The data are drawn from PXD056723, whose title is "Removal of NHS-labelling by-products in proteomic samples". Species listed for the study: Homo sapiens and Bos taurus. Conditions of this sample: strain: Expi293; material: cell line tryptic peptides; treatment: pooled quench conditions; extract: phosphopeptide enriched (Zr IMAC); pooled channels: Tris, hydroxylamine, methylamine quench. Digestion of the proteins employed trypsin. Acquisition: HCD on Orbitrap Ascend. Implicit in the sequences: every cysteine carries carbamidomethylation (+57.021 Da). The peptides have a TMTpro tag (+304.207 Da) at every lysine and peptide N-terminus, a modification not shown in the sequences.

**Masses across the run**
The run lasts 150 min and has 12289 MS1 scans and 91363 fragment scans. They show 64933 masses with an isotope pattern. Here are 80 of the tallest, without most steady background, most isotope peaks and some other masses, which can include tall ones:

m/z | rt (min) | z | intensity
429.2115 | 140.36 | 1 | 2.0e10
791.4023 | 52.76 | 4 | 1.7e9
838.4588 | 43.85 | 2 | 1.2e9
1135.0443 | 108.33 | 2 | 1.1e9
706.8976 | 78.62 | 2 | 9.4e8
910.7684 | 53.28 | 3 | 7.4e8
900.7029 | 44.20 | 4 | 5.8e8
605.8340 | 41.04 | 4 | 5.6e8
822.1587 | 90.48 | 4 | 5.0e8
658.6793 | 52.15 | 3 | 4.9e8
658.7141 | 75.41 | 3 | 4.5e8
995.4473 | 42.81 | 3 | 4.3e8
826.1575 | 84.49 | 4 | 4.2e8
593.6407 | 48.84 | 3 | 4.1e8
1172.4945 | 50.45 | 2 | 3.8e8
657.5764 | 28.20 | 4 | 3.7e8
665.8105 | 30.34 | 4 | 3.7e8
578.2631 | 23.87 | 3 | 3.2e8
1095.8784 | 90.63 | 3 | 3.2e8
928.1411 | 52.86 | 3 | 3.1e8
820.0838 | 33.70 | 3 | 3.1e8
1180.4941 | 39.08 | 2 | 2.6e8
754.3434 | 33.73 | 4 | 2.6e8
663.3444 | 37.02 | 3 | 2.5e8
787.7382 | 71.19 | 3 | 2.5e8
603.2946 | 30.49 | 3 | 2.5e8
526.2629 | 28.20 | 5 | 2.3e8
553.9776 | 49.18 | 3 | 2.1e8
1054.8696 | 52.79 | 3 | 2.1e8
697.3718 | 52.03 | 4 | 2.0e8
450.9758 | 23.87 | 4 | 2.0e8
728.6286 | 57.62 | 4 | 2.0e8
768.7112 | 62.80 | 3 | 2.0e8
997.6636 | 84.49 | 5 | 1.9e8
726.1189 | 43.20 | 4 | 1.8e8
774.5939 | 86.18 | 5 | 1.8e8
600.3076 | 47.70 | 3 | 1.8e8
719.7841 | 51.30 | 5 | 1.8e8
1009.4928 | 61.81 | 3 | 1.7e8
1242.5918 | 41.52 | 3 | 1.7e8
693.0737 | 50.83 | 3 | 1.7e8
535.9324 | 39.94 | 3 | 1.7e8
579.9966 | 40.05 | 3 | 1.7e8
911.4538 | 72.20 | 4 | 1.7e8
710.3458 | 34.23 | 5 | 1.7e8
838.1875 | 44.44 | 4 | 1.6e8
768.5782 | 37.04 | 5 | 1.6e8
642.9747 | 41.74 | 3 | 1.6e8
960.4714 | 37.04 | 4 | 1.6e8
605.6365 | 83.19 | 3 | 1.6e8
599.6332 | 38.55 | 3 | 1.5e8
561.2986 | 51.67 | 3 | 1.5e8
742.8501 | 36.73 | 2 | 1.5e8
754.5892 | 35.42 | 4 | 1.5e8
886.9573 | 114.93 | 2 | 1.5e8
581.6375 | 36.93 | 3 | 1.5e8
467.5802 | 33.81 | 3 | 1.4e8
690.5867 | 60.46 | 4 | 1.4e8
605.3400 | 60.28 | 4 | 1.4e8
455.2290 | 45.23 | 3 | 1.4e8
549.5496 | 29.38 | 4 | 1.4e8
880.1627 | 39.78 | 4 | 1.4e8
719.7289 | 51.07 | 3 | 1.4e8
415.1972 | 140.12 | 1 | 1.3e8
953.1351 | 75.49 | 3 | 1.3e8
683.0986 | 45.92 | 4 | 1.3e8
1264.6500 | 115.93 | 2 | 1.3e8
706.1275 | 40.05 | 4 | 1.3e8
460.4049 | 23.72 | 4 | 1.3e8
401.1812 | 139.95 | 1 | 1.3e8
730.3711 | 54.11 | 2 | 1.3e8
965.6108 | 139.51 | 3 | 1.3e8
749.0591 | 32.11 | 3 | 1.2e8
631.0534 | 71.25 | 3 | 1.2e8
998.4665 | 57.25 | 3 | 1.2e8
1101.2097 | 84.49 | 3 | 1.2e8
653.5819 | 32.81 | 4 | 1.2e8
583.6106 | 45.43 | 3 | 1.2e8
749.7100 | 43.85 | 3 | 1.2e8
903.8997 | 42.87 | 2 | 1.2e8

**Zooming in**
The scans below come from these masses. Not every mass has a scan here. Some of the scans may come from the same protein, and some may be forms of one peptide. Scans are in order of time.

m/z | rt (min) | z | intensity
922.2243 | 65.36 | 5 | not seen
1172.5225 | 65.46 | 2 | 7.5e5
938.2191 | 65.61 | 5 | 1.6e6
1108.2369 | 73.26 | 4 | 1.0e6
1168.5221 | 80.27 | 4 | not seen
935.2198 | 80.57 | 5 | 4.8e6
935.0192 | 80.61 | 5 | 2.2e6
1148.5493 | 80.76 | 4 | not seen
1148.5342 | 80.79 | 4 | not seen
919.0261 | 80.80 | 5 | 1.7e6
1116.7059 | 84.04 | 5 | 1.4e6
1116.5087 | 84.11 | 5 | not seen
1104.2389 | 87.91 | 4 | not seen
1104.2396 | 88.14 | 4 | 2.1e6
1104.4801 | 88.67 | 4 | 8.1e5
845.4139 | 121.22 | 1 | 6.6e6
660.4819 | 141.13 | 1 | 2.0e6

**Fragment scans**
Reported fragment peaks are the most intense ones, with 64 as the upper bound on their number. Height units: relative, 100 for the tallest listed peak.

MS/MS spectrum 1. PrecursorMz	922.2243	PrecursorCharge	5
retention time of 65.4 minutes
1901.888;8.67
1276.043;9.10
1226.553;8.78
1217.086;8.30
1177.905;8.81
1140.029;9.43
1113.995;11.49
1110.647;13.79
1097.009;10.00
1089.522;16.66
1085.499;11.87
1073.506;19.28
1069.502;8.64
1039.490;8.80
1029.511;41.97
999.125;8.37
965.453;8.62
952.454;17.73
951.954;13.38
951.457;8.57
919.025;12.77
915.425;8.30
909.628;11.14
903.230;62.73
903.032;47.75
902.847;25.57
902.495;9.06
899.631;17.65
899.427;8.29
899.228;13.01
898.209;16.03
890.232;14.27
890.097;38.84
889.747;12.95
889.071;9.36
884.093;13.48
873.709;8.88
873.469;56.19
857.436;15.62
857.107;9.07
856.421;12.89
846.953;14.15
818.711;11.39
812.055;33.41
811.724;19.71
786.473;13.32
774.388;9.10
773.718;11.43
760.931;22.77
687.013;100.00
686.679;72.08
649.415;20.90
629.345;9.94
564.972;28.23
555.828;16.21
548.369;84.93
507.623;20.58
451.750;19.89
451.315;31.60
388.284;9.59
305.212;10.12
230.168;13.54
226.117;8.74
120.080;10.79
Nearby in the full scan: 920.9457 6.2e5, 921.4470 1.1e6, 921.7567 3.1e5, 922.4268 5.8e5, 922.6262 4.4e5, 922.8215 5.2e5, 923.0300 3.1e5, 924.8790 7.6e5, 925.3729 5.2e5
What each peak is:
Imm-F 120.08
whole tag 305.21
y1 451.32
b5^2+ 451.75
b8^3+ 507.62
y2 548.37
y7^2+ 555.83
b10^3+ 564.97
y8^2+ 629.35
y3 649.42
b13^3+ 686.68
b13^3+ isotope 687.01
b8^2+ 760.93
y4 786.47
b16^3+ 811.72
b16^3+ isotope 812.06
b10^2+ 846.95
b5 902.50
y14-H3PO4^2+ 965.45
b13^2+ 1029.51
y7 1110.65
b16^2+ 1217.09
y18-H3PO4^2+ 1226.55
Interpretation: TRQPDAKDGDSYDPYDFS(+79.97)DTEEEM(+15.99)PQVHTPK
Match confidence: 0.65
Other possibilities: TRQPDAKDGDSYDPYDFSDT(+79.97)EEEM(+15.99)PQVHTPK, probability 0.25
Protein: DNA replication licensing factor MCM3 (MCM3, P25205)

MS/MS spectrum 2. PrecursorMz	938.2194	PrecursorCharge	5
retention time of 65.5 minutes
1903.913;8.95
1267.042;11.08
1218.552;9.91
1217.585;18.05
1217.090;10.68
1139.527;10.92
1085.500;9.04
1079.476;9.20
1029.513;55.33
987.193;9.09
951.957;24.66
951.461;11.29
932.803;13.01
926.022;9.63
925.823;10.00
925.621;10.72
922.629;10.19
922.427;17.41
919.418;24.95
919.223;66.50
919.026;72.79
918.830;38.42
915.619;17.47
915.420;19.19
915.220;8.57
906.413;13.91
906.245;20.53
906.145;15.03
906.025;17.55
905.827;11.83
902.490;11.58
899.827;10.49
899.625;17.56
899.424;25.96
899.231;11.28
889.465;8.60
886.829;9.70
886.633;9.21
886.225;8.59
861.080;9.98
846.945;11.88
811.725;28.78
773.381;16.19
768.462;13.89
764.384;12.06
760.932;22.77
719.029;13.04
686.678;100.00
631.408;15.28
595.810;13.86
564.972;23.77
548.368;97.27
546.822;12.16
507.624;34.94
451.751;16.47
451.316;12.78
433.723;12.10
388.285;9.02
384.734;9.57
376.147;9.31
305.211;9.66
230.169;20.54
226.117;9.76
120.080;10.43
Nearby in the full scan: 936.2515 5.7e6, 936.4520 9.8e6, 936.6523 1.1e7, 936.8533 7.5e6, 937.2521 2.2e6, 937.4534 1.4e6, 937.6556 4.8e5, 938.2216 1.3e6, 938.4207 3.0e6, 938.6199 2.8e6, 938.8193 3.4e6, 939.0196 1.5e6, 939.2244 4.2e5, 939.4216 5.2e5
What each peak is:
Imm-F 120.08
internal QP 226.12
whole tag 305.21
internal YDP 376.15
y4-H3PO4^2+ 384.73
y4^2+ 433.72
y1 451.32
b5^2+ 451.75
b8^3+ 507.62
y7-H3PO4^2+ 546.82
y2 548.37
b10^3+ 564.97
y7^2+ 595.81
y3-H3PO4 631.41
b13^3+ 686.68
b14^3+ 719.03
b8^2+ 760.93
y4-H3PO4 768.46
b15^3+ 773.38
b16^3+ 811.73
b5 902.49
b13^2+ 1029.51
b16^2+ 1217.09
b16^2+ isotope 1217.59
Interpretation: TRQPDAKDGDSYDPYDFS(+79.97)DTEEEM(+15.99)PQVHT(+79.97)PK
Match confidence: 0.55
Other possibilities: TRQPDAKDGDSYDPYDFSDT(+79.97)EEEM(+15.99)PQVHT(+79.97)PK, probability 0.25; something unlisted, probability 0.20
Protein: DNA replication licensing factor MCM3 (MCM3, P25205)

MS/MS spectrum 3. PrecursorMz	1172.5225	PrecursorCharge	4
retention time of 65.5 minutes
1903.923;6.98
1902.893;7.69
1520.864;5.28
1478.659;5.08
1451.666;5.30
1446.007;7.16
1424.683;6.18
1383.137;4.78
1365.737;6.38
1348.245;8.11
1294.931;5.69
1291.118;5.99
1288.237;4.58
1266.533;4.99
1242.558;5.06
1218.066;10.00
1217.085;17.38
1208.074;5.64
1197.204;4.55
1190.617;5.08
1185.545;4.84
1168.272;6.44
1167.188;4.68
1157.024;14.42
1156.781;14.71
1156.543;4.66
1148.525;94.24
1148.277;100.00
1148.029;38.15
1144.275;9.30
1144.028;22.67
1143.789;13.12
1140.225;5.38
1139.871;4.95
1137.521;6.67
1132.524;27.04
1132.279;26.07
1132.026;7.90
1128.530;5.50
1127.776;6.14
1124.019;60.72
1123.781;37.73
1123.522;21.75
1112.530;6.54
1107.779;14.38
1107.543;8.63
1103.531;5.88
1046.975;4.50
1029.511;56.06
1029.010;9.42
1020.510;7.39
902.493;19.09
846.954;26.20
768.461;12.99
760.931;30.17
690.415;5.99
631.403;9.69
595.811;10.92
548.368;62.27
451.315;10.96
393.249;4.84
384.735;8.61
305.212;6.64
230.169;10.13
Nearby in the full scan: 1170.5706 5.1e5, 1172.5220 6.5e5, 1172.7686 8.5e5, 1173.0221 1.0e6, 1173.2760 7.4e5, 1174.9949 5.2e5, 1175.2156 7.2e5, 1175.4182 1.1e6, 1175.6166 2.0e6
What each peak is:
whole tag 305.21
y4-H3PO4^2+ 384.74
y1 451.32
y2 548.37
y7^2+ 595.81
y3-H3PO4 631.40
b3 690.42
b8^2+ 760.93
y4-H3PO4 768.46
b10^2+ 846.95
b5 902.49
b13-H2O^2+ 1020.51
b13^2+ 1029.51
precursor-H3PO4^4+ 1148.03
precursor-H3PO4^4+ isotope 1148.28
precursor-H3PO4^4+ 2nd isotope 1148.53
precursor-NH3^4+ 1168.27
y7 1190.62
b16-H2O^2+ 1208.07
b16^2+ 1217.09
y18-H3PO4^2+ 1266.53
b8 1520.86
Interpretation: TRQPDAKDGDSYDPYDFS(+79.97)DTEEEM(+15.99)PQVHT(+79.97)PK
Match confidence: 0.55
Other possibilities: TRQPDAKDGDSYDPYDFSDT(+79.97)EEEM(+15.99)PQVHT(+79.97)PK, probability 0.30; something unlisted, probability 0.15
Protein: DNA replication licensing factor MCM3 (MCM3, P25205)

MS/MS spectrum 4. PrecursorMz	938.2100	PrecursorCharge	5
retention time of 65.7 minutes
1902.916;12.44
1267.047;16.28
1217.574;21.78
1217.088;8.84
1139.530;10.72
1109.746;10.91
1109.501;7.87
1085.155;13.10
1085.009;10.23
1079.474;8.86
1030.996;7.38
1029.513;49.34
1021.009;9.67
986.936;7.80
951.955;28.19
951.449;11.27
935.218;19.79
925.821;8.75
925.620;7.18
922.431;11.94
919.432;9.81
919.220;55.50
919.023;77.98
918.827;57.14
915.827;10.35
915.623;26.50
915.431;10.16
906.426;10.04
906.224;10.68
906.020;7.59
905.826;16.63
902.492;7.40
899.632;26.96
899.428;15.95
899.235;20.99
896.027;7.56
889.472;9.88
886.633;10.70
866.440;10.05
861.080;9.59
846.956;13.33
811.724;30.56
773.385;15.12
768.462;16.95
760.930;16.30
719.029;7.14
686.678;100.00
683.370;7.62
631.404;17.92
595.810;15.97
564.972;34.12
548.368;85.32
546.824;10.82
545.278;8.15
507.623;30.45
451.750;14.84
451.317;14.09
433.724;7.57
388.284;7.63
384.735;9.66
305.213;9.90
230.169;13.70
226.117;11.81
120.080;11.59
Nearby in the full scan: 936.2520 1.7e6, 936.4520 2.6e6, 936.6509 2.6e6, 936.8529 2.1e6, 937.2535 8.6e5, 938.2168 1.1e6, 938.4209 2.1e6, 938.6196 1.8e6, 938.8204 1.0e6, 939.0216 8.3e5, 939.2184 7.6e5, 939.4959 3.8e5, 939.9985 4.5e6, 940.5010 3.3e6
What each peak is:
Imm-F 120.08
internal QP 226.12
whole tag 305.21
y4-H3PO4^2+ 384.74
y4^2+ 433.72
y1 451.32
b5^2+ 451.75
b8^3+ 507.62
y7-H3PO4^2+ 546.82
y2 548.37
b10^3+ 564.97
y7^2+ 595.81
y3-H3PO4 631.40
b13^3+ 686.68
b14^3+ 719.03
b8^2+ 760.93
y4-H3PO4 768.46
b15^3+ 773.39
b16^3+ 811.72
b10^2+ 846.96
y4 866.44
b5 902.49
b13-NH3^2+ 1021.01
b13^2+ 1029.51
b16^2+ 1217.09
Interpretation: TRQPDAKDGDSYDPYDFS(+79.97)DTEEEM(+15.99)PQVHT(+79.97)PK
Match confidence: 0.60
Other possibilities: TRQPDAKDGDSYDPYDFSDT(+79.97)EEEM(+15.99)PQVHT(+79.97)PK, probability 0.30; something unlisted, probability 0.10
Protein: DNA replication licensing factor MCM3 (MCM3, P25205)

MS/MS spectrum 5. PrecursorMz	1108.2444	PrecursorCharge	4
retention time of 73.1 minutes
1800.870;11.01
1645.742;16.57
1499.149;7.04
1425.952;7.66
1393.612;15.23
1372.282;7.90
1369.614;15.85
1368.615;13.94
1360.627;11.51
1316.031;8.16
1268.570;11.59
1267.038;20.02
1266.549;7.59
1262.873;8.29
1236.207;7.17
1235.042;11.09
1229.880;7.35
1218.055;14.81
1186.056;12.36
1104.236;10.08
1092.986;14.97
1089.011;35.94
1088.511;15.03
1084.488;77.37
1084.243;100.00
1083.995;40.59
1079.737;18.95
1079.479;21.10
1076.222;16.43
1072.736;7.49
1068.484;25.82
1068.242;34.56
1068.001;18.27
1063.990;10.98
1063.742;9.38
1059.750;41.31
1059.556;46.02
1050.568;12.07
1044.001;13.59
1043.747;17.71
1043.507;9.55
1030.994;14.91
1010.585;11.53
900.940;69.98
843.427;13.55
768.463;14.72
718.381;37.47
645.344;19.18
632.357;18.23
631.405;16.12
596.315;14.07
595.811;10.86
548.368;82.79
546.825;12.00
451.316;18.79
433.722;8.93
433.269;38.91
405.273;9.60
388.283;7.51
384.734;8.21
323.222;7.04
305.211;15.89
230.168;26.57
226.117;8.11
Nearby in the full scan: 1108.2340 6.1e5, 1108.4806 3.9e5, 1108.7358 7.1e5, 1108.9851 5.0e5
What each peak is:
whole tag 305.21
y4-H3PO4^2+ 384.73
a1 405.27
b1 433.27
y4^2+ 433.72
y1 451.32
y7-H3PO4^2+ 546.83
y2 548.37
y7^2+ 595.81
y7^2+ isotope 596.32
y3-H3PO4 631.41
b6^2+ 632.36
b3 645.34
b8^2+ 718.38
y4-H3PO4 768.46
b10^2+ 843.43
b11^2+ 900.94
b13^2+ 1030.99
b14^2+ 1088.51
b14^2+ isotope 1089.01
y18-H3PO4^2+ 1266.55
b11 1800.87
Interpretation: QPDAKDGDSYDPYDFS(+79.97)DTEEEM(+15.99)PQVHT(+79.97)PK
Match confidence: 0.65
Other possibilities: QPDAKDGDSYDPYDFSDT(+79.97)EEEM(+15.99)PQVHT(+79.97)PK, probability 0.35
Protein: DNA replication licensing factor MCM3 (MCM3, P25205)

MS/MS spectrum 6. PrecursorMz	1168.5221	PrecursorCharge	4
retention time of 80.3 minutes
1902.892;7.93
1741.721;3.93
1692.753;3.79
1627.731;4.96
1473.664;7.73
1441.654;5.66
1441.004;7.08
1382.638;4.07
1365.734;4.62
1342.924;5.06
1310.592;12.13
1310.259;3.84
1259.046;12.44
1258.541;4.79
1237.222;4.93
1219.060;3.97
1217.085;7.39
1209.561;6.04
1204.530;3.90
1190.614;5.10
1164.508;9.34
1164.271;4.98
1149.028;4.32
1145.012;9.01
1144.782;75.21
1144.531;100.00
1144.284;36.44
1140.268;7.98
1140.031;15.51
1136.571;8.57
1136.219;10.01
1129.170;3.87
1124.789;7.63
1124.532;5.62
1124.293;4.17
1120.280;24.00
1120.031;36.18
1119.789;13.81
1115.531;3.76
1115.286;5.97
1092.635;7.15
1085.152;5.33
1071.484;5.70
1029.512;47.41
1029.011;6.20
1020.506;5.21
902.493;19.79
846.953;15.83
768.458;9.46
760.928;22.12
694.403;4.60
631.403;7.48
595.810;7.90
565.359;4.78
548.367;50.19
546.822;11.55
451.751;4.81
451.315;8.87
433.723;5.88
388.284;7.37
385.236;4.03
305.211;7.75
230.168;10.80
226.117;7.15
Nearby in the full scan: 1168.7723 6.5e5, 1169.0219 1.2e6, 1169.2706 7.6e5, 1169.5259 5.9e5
What each peak is:
whole tag 305.21
b4-H2O^2+ 385.24
y4^2+ 433.72
y1 451.32
b5^2+ 451.75
y7-H3PO4^2+ 546.82
y2 548.37
y7^2+ 595.81
y3-H3PO4 631.40
b8^2+ 760.93
y4-H3PO4 768.46
b10^2+ 846.95
b5 902.49
b13-H2O^2+ 1020.51
b13^2+ 1029.51
y7-H3PO4 1092.64
precursor-NH3^4+ 1164.27
y7 1190.61
b16^2+ 1217.09
y18-H3PO4^2+ 1258.54
y18-H3PO4^2+ isotope 1259.05
b19-H3PO4^2+ 1382.64
Interpretation: TRQPDAKDGDSYDPYDFS(+79.97)DTEEEMPQVHT(+79.97)PK
Match confidence: 0.85
Other possibilities: TRQPDAKDGDSYDPYDFSDT(+79.97)EEEMPQVHT(+79.97)PK, probability 0.05
Protein: DNA replication licensing factor MCM3 (MCM3, P25205)

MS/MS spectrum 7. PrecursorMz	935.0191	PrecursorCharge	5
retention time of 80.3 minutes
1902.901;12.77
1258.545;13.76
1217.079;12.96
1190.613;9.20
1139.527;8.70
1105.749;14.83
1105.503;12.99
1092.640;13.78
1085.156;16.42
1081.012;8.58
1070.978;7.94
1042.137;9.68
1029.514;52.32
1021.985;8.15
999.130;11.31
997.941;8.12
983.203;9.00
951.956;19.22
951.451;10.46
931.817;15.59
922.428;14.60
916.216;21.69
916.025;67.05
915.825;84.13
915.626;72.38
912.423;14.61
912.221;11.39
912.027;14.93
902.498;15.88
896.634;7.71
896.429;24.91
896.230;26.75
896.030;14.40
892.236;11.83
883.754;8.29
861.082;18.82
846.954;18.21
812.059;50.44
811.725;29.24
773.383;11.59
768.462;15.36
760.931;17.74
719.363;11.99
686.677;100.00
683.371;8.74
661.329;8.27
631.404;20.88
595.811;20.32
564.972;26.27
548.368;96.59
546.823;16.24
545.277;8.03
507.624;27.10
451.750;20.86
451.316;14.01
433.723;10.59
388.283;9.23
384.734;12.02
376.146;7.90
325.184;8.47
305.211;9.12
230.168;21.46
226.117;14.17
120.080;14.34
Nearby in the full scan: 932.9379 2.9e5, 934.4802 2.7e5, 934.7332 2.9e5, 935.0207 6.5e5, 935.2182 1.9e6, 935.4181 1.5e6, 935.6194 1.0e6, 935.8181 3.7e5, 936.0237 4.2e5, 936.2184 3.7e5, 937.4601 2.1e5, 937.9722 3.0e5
The same neutral mass as scan 6, at another charge and at about the same time. Recurring here: that scan's b10^2+, b13^2+, b16^2+, y1, y2, y4^2+, y7 and y7^2+.
What each peak is:
Imm-F 120.08
internal QP 226.12
whole tag 305.21
internal PQV 325.18
internal YDP 376.15
y4-H3PO4^2+ 384.73
y4^2+ 433.72
y1 451.32
b5^2+ 451.75
b8^3+ 507.62
y7-H3PO4^2+ 546.82
y2 548.37
b10^3+ 564.97
y7^2+ 595.81
y3-H3PO4 631.40
y8^2+ 661.33
b13^3+ 686.68
b8^2+ 760.93
y4-H3PO4 768.46
b15^3+ 773.38
b16^3+ 811.73
b16^3+ isotope 812.06
b10^2+ 846.95
b5 902.50
b13^2+ 1029.51
y15-H3PO4^2+ 1070.98
y7-H3PO4 1092.64
y7 1190.61
b16^2+ 1217.08
y18-H3PO4^2+ 1258.55
Interpretation: TRQPDAKDGDSYDPYDFS(+79.97)DTEEEMPQVHT(+79.97)PK
Match confidence: 0.60
Other possibilities: TRQPDAKDGDSYDPYDFSDT(+79.97)EEEMPQVHT(+79.97)PK, probability 0.30
Protein: DNA replication licensing factor MCM3 (MCM3, P25205)

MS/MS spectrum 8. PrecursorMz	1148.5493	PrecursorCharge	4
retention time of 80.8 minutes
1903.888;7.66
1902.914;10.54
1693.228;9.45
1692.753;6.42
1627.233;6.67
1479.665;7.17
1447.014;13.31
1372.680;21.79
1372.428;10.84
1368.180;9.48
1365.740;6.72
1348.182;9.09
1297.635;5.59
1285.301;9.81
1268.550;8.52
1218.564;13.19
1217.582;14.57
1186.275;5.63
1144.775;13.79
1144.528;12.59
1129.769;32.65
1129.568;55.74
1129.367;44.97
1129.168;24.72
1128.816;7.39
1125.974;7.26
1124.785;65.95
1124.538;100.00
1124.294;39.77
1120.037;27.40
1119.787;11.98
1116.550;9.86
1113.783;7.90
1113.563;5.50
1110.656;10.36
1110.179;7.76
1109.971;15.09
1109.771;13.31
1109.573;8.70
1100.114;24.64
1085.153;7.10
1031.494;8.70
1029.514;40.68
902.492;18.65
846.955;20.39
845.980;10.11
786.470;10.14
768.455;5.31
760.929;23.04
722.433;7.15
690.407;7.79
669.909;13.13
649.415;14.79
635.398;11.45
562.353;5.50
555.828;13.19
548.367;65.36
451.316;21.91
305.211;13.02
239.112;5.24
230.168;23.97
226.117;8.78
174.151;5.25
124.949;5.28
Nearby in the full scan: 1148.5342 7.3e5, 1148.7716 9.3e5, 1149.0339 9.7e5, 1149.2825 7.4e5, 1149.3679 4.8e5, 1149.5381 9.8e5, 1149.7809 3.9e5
Against scan 6, this peptide measures about 79.89 Da lighter. Recurring here: that scan's b5, b8^2+, b10^2+, b13^2+, y1 and y2.
What each peak is:
whole tag 305.21
y1 451.32
y2 548.37
y7^2+ 555.83
b2 562.35
y3 649.42
b8^2+ 760.93
y4-H2O 768.46
y4 786.47
b10^2+ 846.96
b5 902.49
b13^2+ 1029.51
y7 1110.66
y18-H3PO4^2+ 1218.56
Interpretation: TRQPDAKDGDSYDPYDFS(+79.97)DTEEEMPQVHTPK
Match confidence: 0.65
Other possibilities: TRQPDAKDGDSYDPYDFSDT(+79.97)EEEMPQVHTPK, probability 0.20; something unlisted, probability 0.15
Protein: DNA replication licensing factor MCM3 (MCM3, P25205)

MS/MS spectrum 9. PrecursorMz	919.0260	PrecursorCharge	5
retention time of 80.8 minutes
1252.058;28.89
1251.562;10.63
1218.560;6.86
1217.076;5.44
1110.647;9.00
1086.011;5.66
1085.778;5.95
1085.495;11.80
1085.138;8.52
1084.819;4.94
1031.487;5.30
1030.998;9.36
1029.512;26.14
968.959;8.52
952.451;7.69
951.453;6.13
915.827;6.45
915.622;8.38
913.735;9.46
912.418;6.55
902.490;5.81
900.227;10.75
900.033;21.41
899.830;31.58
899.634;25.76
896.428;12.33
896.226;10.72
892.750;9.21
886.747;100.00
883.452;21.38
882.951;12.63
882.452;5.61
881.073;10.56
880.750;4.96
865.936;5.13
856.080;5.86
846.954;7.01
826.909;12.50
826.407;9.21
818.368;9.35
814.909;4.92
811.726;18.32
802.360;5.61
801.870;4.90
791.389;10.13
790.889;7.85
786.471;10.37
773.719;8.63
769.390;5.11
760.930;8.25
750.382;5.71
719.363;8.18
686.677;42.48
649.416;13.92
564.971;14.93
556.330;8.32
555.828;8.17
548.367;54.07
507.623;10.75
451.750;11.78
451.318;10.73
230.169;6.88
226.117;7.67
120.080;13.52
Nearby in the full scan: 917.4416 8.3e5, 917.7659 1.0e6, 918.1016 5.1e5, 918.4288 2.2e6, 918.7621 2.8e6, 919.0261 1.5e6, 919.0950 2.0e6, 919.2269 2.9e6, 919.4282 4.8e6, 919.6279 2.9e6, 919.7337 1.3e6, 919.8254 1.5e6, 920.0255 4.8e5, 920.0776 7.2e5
Compared with scan 6, this peptide measures about 79.97 Da lighter. Recurring here: scan 6's b5, b5^2+, b8^2+, b10^2+, b13^2+, b16^2+, y1 and y2. Moved by the same mass, divided by the ion's charge: that scan's y7 to 1110.65, y7^2+ to 555.83.
What each peak is:
Imm-F 120.08
y1 451.32
b5^2+ 451.75
b8^3+ 507.62
y2 548.37
y7^2+ 555.83
y7^2+ isotope 556.33
b10^3+ 564.97
y3 649.42
b13^3+ 686.68
y10^2+ 750.38
b8^2+ 760.93
y4 786.47
b16^3+ 811.73
y11^2+ 814.91
b10^2+ 846.95
b5 902.49
precursor-NH3^5+ 915.62
precursor-NH3^5+ isotope 915.83
b13^2+ 1029.51
y15-H3PO4^2+ 1031.00
y7 1110.65
b16^2+ 1217.08
y18-H3PO4^2+ 1218.56
Interpretation: TRQPDAKDGDSYDPYDFS(+79.97)DTEEEMPQVHTPK
Match confidence: 0.60
Other possibilities: TRQPDAKDGDSYDPYDFSDT(+79.97)EEEMPQVHTPK, probability 0.25
Protein: DNA replication licensing factor MCM3 (MCM3, P25205)

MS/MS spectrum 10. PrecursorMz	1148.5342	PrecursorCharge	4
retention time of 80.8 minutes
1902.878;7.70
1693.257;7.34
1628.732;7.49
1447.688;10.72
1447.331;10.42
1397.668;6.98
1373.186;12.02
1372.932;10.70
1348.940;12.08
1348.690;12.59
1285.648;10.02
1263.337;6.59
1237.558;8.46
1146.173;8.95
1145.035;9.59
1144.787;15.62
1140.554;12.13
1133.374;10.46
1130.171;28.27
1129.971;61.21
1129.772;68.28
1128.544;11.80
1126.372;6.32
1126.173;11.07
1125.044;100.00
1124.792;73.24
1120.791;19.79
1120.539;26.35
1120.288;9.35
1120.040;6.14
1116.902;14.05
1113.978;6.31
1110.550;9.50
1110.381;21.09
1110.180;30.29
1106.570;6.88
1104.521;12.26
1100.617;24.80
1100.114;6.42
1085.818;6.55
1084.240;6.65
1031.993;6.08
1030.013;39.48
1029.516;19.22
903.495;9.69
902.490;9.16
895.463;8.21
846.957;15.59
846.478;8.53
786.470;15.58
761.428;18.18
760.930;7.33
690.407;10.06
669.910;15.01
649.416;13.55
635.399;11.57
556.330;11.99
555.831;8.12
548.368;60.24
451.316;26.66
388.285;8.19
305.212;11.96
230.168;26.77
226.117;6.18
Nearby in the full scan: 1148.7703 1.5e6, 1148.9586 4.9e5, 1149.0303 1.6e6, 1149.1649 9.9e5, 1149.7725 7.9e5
What each peak is:
whole tag 305.21
y1 451.32
y2 548.37
y7^2+ 555.83
y3 649.42
b8^2+ 760.93
y4 786.47
b10^2+ 846.96
b5 902.49
b5 isotope 903.50
b13^2+ 1029.52
b13^2+ isotope 1030.01
Interpretation: TRQPDAKDGDSYDPYDFS(+79.97)DTEEEMPQVHTPK
Match confidence: 0.45
Other possibilities: TRQPDAKDGDSYDPY(+79.97)DFSDTEEEMPQVHTPK, probability 0.20; TRQPDAKDGDSYDPYDFSDT(+79.97)EEEMPQVHTPK, probability 0.15; something unlisted, probability 0.20
Protein: DNA replication licensing factor MCM3 (MCM3, P25205)

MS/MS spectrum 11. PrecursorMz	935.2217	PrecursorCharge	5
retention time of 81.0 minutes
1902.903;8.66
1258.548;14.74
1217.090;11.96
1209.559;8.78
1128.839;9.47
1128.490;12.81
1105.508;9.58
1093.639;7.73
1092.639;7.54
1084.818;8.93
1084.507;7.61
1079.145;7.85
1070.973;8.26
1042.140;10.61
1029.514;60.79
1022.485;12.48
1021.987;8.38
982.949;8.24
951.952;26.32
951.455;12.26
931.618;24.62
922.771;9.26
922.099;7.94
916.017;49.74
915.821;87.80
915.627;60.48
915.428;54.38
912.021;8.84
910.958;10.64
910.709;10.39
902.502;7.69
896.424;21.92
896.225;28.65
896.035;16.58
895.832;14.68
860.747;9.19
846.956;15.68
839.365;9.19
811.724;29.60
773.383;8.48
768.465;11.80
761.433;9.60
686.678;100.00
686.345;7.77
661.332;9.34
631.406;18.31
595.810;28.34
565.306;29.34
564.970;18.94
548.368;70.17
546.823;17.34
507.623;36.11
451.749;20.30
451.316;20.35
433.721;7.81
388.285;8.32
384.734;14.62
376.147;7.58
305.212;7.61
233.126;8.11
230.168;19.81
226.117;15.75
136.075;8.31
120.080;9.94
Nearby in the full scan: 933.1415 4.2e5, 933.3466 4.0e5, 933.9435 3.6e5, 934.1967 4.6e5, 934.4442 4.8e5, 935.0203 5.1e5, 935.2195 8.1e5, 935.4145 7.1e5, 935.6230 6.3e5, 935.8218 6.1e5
What each peak is:
Imm-F 120.08
Imm-Y 136.08
internal QP 226.12
whole tag 305.21
internal YDP 376.15
y4-H3PO4^2+ 384.73
y4^2+ 433.72
y1 451.32
b5^2+ 451.75
b8^3+ 507.62
y7-H3PO4^2+ 546.82
y2 548.37
b10^3+ 564.97
b10^3+ isotope 565.31
y7^2+ 595.81
y3-H3PO4 631.41
y8^2+ 661.33
b13^3+ 686.68
y4-H3PO4 768.47
b15^3+ 773.38
b16^3+ 811.72
b10^2+ 846.96
b17^3+ 860.75
b5 902.50
precursor-H3PO4^5+ 915.43
precursor-H3PO4^5+ isotope 915.63
precursor-H3PO4^5+ 2nd isotope 915.82
precursor-H3PO4^5+ 3rd isotope 916.02
precursor-NH3^5+ 931.62
b13^2+ 1029.51
y15-H3PO4^2+ 1070.97
y7-H3PO4 1092.64
y7-H3PO4 isotope 1093.64
y16-H3PO4^2+ 1128.49
b16^2+ 1217.09
y18-H3PO4^2+ 1258.55
Interpretation: TRQPDAKDGDSYDPYDFS(+79.97)DTEEEMPQVHT(+79.97)PK selected as M+1
Match confidence: 0.45
Other possibilities: TRQPDAKDGDSYDPYDFSDT(+79.97)EEEMPQVHT(+79.97)PK selected as M+1, probability 0.40
Protein: DNA replication licensing factor MCM3 (MCM3, P25205)

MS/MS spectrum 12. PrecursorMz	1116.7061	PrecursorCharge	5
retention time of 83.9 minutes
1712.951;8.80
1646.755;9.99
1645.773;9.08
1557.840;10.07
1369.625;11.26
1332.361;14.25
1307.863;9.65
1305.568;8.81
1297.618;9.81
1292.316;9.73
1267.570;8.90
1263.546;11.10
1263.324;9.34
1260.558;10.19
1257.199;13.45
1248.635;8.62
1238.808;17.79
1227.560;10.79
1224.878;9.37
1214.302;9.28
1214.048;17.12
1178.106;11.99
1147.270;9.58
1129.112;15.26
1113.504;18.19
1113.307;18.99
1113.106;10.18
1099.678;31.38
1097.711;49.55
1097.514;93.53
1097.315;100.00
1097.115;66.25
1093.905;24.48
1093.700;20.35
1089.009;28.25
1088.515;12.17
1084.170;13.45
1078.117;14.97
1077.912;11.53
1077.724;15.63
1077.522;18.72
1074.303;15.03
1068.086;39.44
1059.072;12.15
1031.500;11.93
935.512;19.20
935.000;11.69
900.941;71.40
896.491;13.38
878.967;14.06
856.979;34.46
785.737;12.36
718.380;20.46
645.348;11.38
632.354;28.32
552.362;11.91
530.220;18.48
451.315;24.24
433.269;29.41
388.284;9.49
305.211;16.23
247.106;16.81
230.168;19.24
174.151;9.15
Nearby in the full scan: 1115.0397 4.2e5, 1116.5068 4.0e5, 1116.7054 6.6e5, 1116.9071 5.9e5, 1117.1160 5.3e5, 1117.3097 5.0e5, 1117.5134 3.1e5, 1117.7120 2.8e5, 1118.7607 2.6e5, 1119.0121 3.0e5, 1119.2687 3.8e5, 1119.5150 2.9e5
What each peak is:
whole tag 305.21
b1 433.27
y1 451.32
y2 552.36
b6^2+ 632.35
b3 645.35
b8^2+ 718.38
y15^3+ 785.74
y10^2+ 856.98
y5 896.49
b11^2+ 900.94
b14^2+ 1088.52
b14^2+ isotope 1089.01
precursor-NH3^5+ 1113.11
precursor-NH3^5+ isotope 1113.31
precursor-NH3^5+ 2nd isotope 1113.50
y15-H3PO4^2+ 1129.11
y15^2+ 1178.11
y10 1712.95
Interpretation: QPDAKDGDSYDPYDFS(+79.97)DTEEEMPQVHT(+79.97)PKTADSQETK selected as M+1
Match confidence: 0.50
Other possibilities: QPDAKDGDSYDPYDFSDT(+79.97)EEEMPQVHT(+79.97)PKTADSQETK selected as M+1, probability 0.30; QPDAKDGDSYDPY(+79.97)DFSDTEEEMPQVHT(+79.97)PKTADSQETK selected as M+1, probability 0.05; something unlisted, probability 0.15
Protein: DNA replication licensing factor MCM3 (MCM3, P25205)

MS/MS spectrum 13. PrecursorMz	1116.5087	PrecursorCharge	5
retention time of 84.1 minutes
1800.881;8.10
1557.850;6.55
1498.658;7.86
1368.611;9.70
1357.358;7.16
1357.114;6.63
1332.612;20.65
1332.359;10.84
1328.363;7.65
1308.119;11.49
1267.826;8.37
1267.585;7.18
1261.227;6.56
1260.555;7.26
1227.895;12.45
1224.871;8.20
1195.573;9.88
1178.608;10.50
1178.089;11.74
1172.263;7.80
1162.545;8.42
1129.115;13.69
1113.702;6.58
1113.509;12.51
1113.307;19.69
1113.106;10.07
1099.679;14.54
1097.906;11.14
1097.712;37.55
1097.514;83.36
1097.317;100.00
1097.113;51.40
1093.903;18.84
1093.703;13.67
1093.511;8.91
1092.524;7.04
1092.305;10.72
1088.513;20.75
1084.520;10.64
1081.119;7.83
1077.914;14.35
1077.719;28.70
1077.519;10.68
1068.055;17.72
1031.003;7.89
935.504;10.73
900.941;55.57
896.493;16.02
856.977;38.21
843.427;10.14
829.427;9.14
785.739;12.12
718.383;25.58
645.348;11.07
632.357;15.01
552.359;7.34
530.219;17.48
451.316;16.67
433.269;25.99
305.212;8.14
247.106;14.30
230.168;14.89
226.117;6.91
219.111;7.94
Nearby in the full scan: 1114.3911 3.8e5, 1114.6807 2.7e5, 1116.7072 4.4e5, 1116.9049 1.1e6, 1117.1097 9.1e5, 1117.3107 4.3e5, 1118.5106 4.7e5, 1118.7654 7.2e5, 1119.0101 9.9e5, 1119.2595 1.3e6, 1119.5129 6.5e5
What each peak is:
whole tag 305.21
b1 433.27
y1 451.32
y2 552.36
b6^2+ 632.36
b3 645.35
b8^2+ 718.38
y15^3+ 785.74
y16^3+ 829.43
b10^2+ 843.43
y10^2+ 856.98
y5 896.49
b11^2+ 900.94
b13^2+ 1031.00
b14^2+ 1088.51
precursor-NH3^5+ 1113.11
precursor-NH3^5+ isotope 1113.31
precursor-NH3^5+ 2nd isotope 1113.51
precursor-NH3^5+ 3rd isotope 1113.70
y15-H3PO4^2+ 1129.12
b11 1800.88
Interpretation: QPDAKDGDSYDPYDFS(+79.97)DTEEEMPQVHT(+79.97)PKTADSQETK
Match confidence: 0.55
Other possibilities: QPDAKDGDSYDPYDFSDT(+79.97)EEEMPQVHT(+79.97)PKTADSQETK, probability 0.25; something unlisted, probability 0.20
Protein: DNA replication licensing factor MCM3 (MCM3, P25205), if the peptide is right

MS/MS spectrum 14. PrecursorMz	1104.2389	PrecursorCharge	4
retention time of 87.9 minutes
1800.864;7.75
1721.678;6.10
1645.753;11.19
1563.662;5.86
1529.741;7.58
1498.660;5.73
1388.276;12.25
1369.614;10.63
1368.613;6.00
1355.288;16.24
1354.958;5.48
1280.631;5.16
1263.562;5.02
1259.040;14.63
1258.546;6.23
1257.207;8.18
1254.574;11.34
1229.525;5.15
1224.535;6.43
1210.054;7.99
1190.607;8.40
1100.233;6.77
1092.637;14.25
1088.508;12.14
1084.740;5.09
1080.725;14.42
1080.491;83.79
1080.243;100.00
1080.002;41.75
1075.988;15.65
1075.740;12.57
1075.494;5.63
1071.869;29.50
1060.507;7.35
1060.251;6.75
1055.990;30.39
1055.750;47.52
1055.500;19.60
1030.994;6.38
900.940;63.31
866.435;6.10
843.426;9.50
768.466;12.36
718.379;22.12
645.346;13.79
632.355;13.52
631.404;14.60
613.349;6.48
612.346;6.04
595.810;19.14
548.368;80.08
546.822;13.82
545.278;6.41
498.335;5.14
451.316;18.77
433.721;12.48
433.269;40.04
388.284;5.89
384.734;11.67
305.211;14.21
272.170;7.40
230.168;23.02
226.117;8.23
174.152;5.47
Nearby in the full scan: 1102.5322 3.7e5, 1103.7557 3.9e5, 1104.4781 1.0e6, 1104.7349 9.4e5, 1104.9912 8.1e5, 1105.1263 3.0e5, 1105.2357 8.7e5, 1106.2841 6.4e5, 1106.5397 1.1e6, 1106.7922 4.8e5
Against scan 6, the neutral mass is about 257.13 Da lighter. The peaks in common include scan 6's y1, y2, y4^2+, y7 and y7^2+. Moved by the same mass, divided by the ion's charge: scan 6's b5 to 645.35 (b3 here), b8^2+ to 632.36 (b6^2+ here), b10^2+ to 718.38 (b8^2+ here), b13^2+ to 900.94 (b11^2+ here), b16^2+ to 1088.51 (b14^2+ here).
What each peak is:
internal PQ 226.12
whole tag 305.21
y4-H3PO4^2+ 384.73
b1 433.27
y4^2+ 433.72
y1 451.32
y7-H3PO4^2+ 546.82
y2 548.37
y7^2+ 595.81
y8-H3PO4^2+ 612.35
y3-H3PO4 631.40
b6^2+ 632.36
b3 645.35
b8^2+ 718.38
y4-H3PO4 768.47
b10^2+ 843.43
y4 866.44
b11^2+ 900.94
b13^2+ 1030.99
b14-NH3^2+ 1080.00
b14^2+ 1088.51
y7-H3PO4 1092.64
y7 1190.61
y26^3+ 1257.21
y18-H3PO4^2+ 1258.55
y18-H3PO4^2+ isotope 1259.04
b22-H3PO4^2+ 1563.66
b11 1800.86
Interpretation: QPDAKDGDSYDPYDFS(+79.97)DTEEEMPQVHT(+79.97)PK
Match confidence: 0.65
Other possibilities: QPDAKDGDSYDPYDFSDT(+79.97)EEEMPQVHT(+79.97)PK, probability 0.35
Protein: DNA replication licensing factor MCM3 (MCM3, P25205)

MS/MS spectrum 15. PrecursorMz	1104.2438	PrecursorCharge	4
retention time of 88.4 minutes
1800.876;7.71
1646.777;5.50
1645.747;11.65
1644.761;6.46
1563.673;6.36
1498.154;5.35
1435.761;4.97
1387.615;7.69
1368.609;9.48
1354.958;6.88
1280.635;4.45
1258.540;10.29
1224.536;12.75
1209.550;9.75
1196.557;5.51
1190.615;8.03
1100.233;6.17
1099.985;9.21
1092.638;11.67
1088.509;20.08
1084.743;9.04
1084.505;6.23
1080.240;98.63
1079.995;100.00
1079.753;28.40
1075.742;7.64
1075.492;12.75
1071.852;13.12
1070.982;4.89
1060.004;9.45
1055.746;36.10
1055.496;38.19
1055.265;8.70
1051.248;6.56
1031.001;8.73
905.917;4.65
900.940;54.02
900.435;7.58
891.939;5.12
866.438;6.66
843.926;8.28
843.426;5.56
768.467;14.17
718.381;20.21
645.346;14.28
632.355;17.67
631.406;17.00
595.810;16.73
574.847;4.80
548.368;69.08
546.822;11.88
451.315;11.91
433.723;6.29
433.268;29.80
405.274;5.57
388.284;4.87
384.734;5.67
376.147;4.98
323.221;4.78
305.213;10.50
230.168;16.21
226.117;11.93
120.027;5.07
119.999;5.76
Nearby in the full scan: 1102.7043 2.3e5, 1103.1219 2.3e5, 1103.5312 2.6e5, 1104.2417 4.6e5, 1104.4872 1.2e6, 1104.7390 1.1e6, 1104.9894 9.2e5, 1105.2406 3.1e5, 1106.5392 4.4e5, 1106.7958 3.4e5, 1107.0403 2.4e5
Relative to scan 6, this peptide measures about 257.11 Da lighter. The peaks in common include that scan's y1, y2, y4^2+, y7 and y7^2+. Shifted by that mass, divided by the ion's charge: that scan's b10^2+ to 718.38 (b8^2+ here), b13^2+ to 900.94 (b11^2+ here), b16^2+ to 1088.51 (b14^2+ here).
What each peak is:
internal PQ 226.12
whole tag 305.21
internal YDP 376.15
y4-H3PO4^2+ 384.73
a1 405.27
b1 433.27
y4^2+ 433.72
y1 451.32
y7-H3PO4^2+ 546.82
y2 548.37
b5^2+ 574.85
y7^2+ 595.81
y3-H3PO4 631.41
b6^2+ 632.36
b3 645.35
b8^2+ 718.38
y4-H3PO4 768.47
b10^2+ 843.43
b10^2+ isotope 843.93
y4 866.44
b11-H2O^2+ 891.94
b11^2+ 900.94
b13^2+ 1031.00
y15-H3PO4^2+ 1070.98
b14-NH3^2+ 1080.00
b14^2+ 1088.51
y7-H3PO4 1092.64
precursor-NH3^4+ 1099.99
precursor-NH3^4+ isotope 1100.23
y7 1190.62
b16-H3PO4^2+ 1196.56
y18-H3PO4^2+ 1258.54
b8 1435.76
b21-H3PO4^2+ 1498.15
b22-H3PO4^2+ 1563.67
b11 1800.88
Interpretation: QPDAKDGDSYDPYDFS(+79.97)DTEEEMPQVHT(+79.97)PK
Match confidence: 0.80
Other possibilities: QPDAKDGDSYDPYDFSDT(+79.97)EEEMPQVHT(+79.97)PK, probability 0.15
Protein: DNA replication licensing factor MCM3 (MCM3, P25205)

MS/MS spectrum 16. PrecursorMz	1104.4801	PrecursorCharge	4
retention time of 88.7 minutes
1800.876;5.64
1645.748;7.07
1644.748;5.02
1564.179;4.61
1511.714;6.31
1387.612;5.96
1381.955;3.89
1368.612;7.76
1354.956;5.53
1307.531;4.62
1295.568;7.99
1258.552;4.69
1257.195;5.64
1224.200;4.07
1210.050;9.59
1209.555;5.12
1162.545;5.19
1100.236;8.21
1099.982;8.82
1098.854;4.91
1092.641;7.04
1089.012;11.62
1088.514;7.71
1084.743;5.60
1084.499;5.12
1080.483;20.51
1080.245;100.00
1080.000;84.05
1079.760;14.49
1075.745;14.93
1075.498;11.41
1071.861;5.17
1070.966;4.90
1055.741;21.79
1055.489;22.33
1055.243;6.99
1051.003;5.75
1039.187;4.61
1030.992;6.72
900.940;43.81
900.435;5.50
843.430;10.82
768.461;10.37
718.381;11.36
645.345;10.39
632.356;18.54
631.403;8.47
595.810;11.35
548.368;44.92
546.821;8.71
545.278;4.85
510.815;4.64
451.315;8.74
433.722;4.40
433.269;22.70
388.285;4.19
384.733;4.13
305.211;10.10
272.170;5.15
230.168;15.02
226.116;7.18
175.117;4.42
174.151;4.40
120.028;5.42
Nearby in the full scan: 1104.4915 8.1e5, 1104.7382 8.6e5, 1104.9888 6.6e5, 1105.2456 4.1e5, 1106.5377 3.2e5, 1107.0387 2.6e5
What each peak is:
internal PQ 226.12
whole tag 305.21
y4-H3PO4^2+ 384.73
b1 433.27
y4^2+ 433.72
y1 451.32
y7-H3PO4^2+ 546.82
y2 548.37
y7^2+ 595.81
y3-H3PO4 631.40
b6^2+ 632.36
b3 645.35
b8^2+ 718.38
y4-H3PO4 768.46
b10^2+ 843.43
b11^2+ 900.94
b13^2+ 1030.99
y15-H3PO4^2+ 1070.97
b14-NH3^2+ 1080.00
b14^2+ 1088.51
b14^2+ isotope 1089.01
y7-H3PO4 1092.64
precursor-NH3^4+ 1099.98
precursor-NH3^4+ isotope 1100.24
y26^3+ 1257.20
y18-H3PO4^2+ 1258.55
y18^2+ 1307.53
b11 1800.88
Interpretation: QPDAKDGDSYDPYDFS(+79.97)DTEEEMPQVHT(+79.97)PK selected as M+1
Match confidence: 0.55
Other possibilities: QPDAKDGDSYDPYDFSDT(+79.97)EEEMPQVHT(+79.97)PK selected as M+1, probability 0.30; QPDAKDGDSYDPY(+79.97)DFSDTEEEMPQVHT(+79.97)PK selected as M+1, probability 0.15
Protein: DNA replication licensing factor MCM3 (MCM3, P25205)

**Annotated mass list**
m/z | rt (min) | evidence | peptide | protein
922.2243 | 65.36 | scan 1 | TRQPDAKDGDSYDPYDFS(+79.97)DTEEEM(+15.99)PQVHTPK (site uncertain) | MCM3
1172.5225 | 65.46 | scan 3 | TRQPDAKDGDSYDPYDFS(+79.97)DTEEEM(+15.99)PQVHT(+79.97)PK (site uncertain) | MCM3
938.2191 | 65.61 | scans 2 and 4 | TRQPDAKDGDSYDPYDFS(+79.97)DTEEEM(+15.99)PQVHT(+79.97)PK (site uncertain) | MCM3
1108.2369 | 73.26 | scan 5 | QPDAKDGDSYDPYDFS(+79.97)DTEEEM(+15.99)PQVHT(+79.97)PK (site uncertain) | MCM3
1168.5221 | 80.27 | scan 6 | TRQPDAKDGDSYDPYDFS(+79.97)DTEEEMPQVHT(+79.97)PK (site uncertain) | MCM3
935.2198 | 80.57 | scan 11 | TRQPDAKDGDSYDPYDFS(+79.97)DTEEEMPQVHT(+79.97)PK selected as M+1 (site uncertain) | MCM3
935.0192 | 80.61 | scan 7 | TRQPDAKDGDSYDPYDFS(+79.97)DTEEEMPQVHT(+79.97)PK (site uncertain) | MCM3
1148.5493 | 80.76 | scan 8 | TRQPDAKDGDSYDPYDFS(+79.97)DTEEEMPQVHTPK (site uncertain) | MCM3
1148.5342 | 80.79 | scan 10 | TRQPDAKDGDSYDPYDFS(+79.97)DTEEEMPQVHTPK (site uncertain) | MCM3
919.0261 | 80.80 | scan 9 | TRQPDAKDGDSYDPYDFS(+79.97)DTEEEMPQVHTPK (site uncertain) | MCM3
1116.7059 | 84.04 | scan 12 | QPDAKDGDSYDPYDFS(+79.97)DTEEEMPQVHT(+79.97)PKTADSQETK selected as M+1 (site uncertain) | MCM3
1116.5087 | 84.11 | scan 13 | QPDAKDGDSYDPYDFS(+79.97)DTEEEMPQVHT(+79.97)PKTADSQETK (uncertain) | MCM3, if the peptide is right
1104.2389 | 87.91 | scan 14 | QPDAKDGDSYDPYDFS(+79.97)DTEEEMPQVHT(+79.97)PK (site uncertain) | MCM3
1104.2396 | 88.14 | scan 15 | QPDAKDGDSYDPYDFS(+79.97)DTEEEMPQVHT(+79.97)PK (site uncertain) | MCM3
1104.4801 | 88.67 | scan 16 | QPDAKDGDSYDPYDFS(+79.97)DTEEEMPQVHT(+79.97)PK selected as M+1 (site uncertain) | MCM3
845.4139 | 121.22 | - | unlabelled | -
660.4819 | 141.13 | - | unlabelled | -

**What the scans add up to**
- Scans 1, 2, 3, 4, 5, 6, 7, 8, 9, 10, 11, 12, 14, 15 and 16: 3 peptides of DNA replication licensing factor MCM3 (MCM3, P25205). These scans cover residues 694-732 of its 808 residues. Scan 13 may belong here too.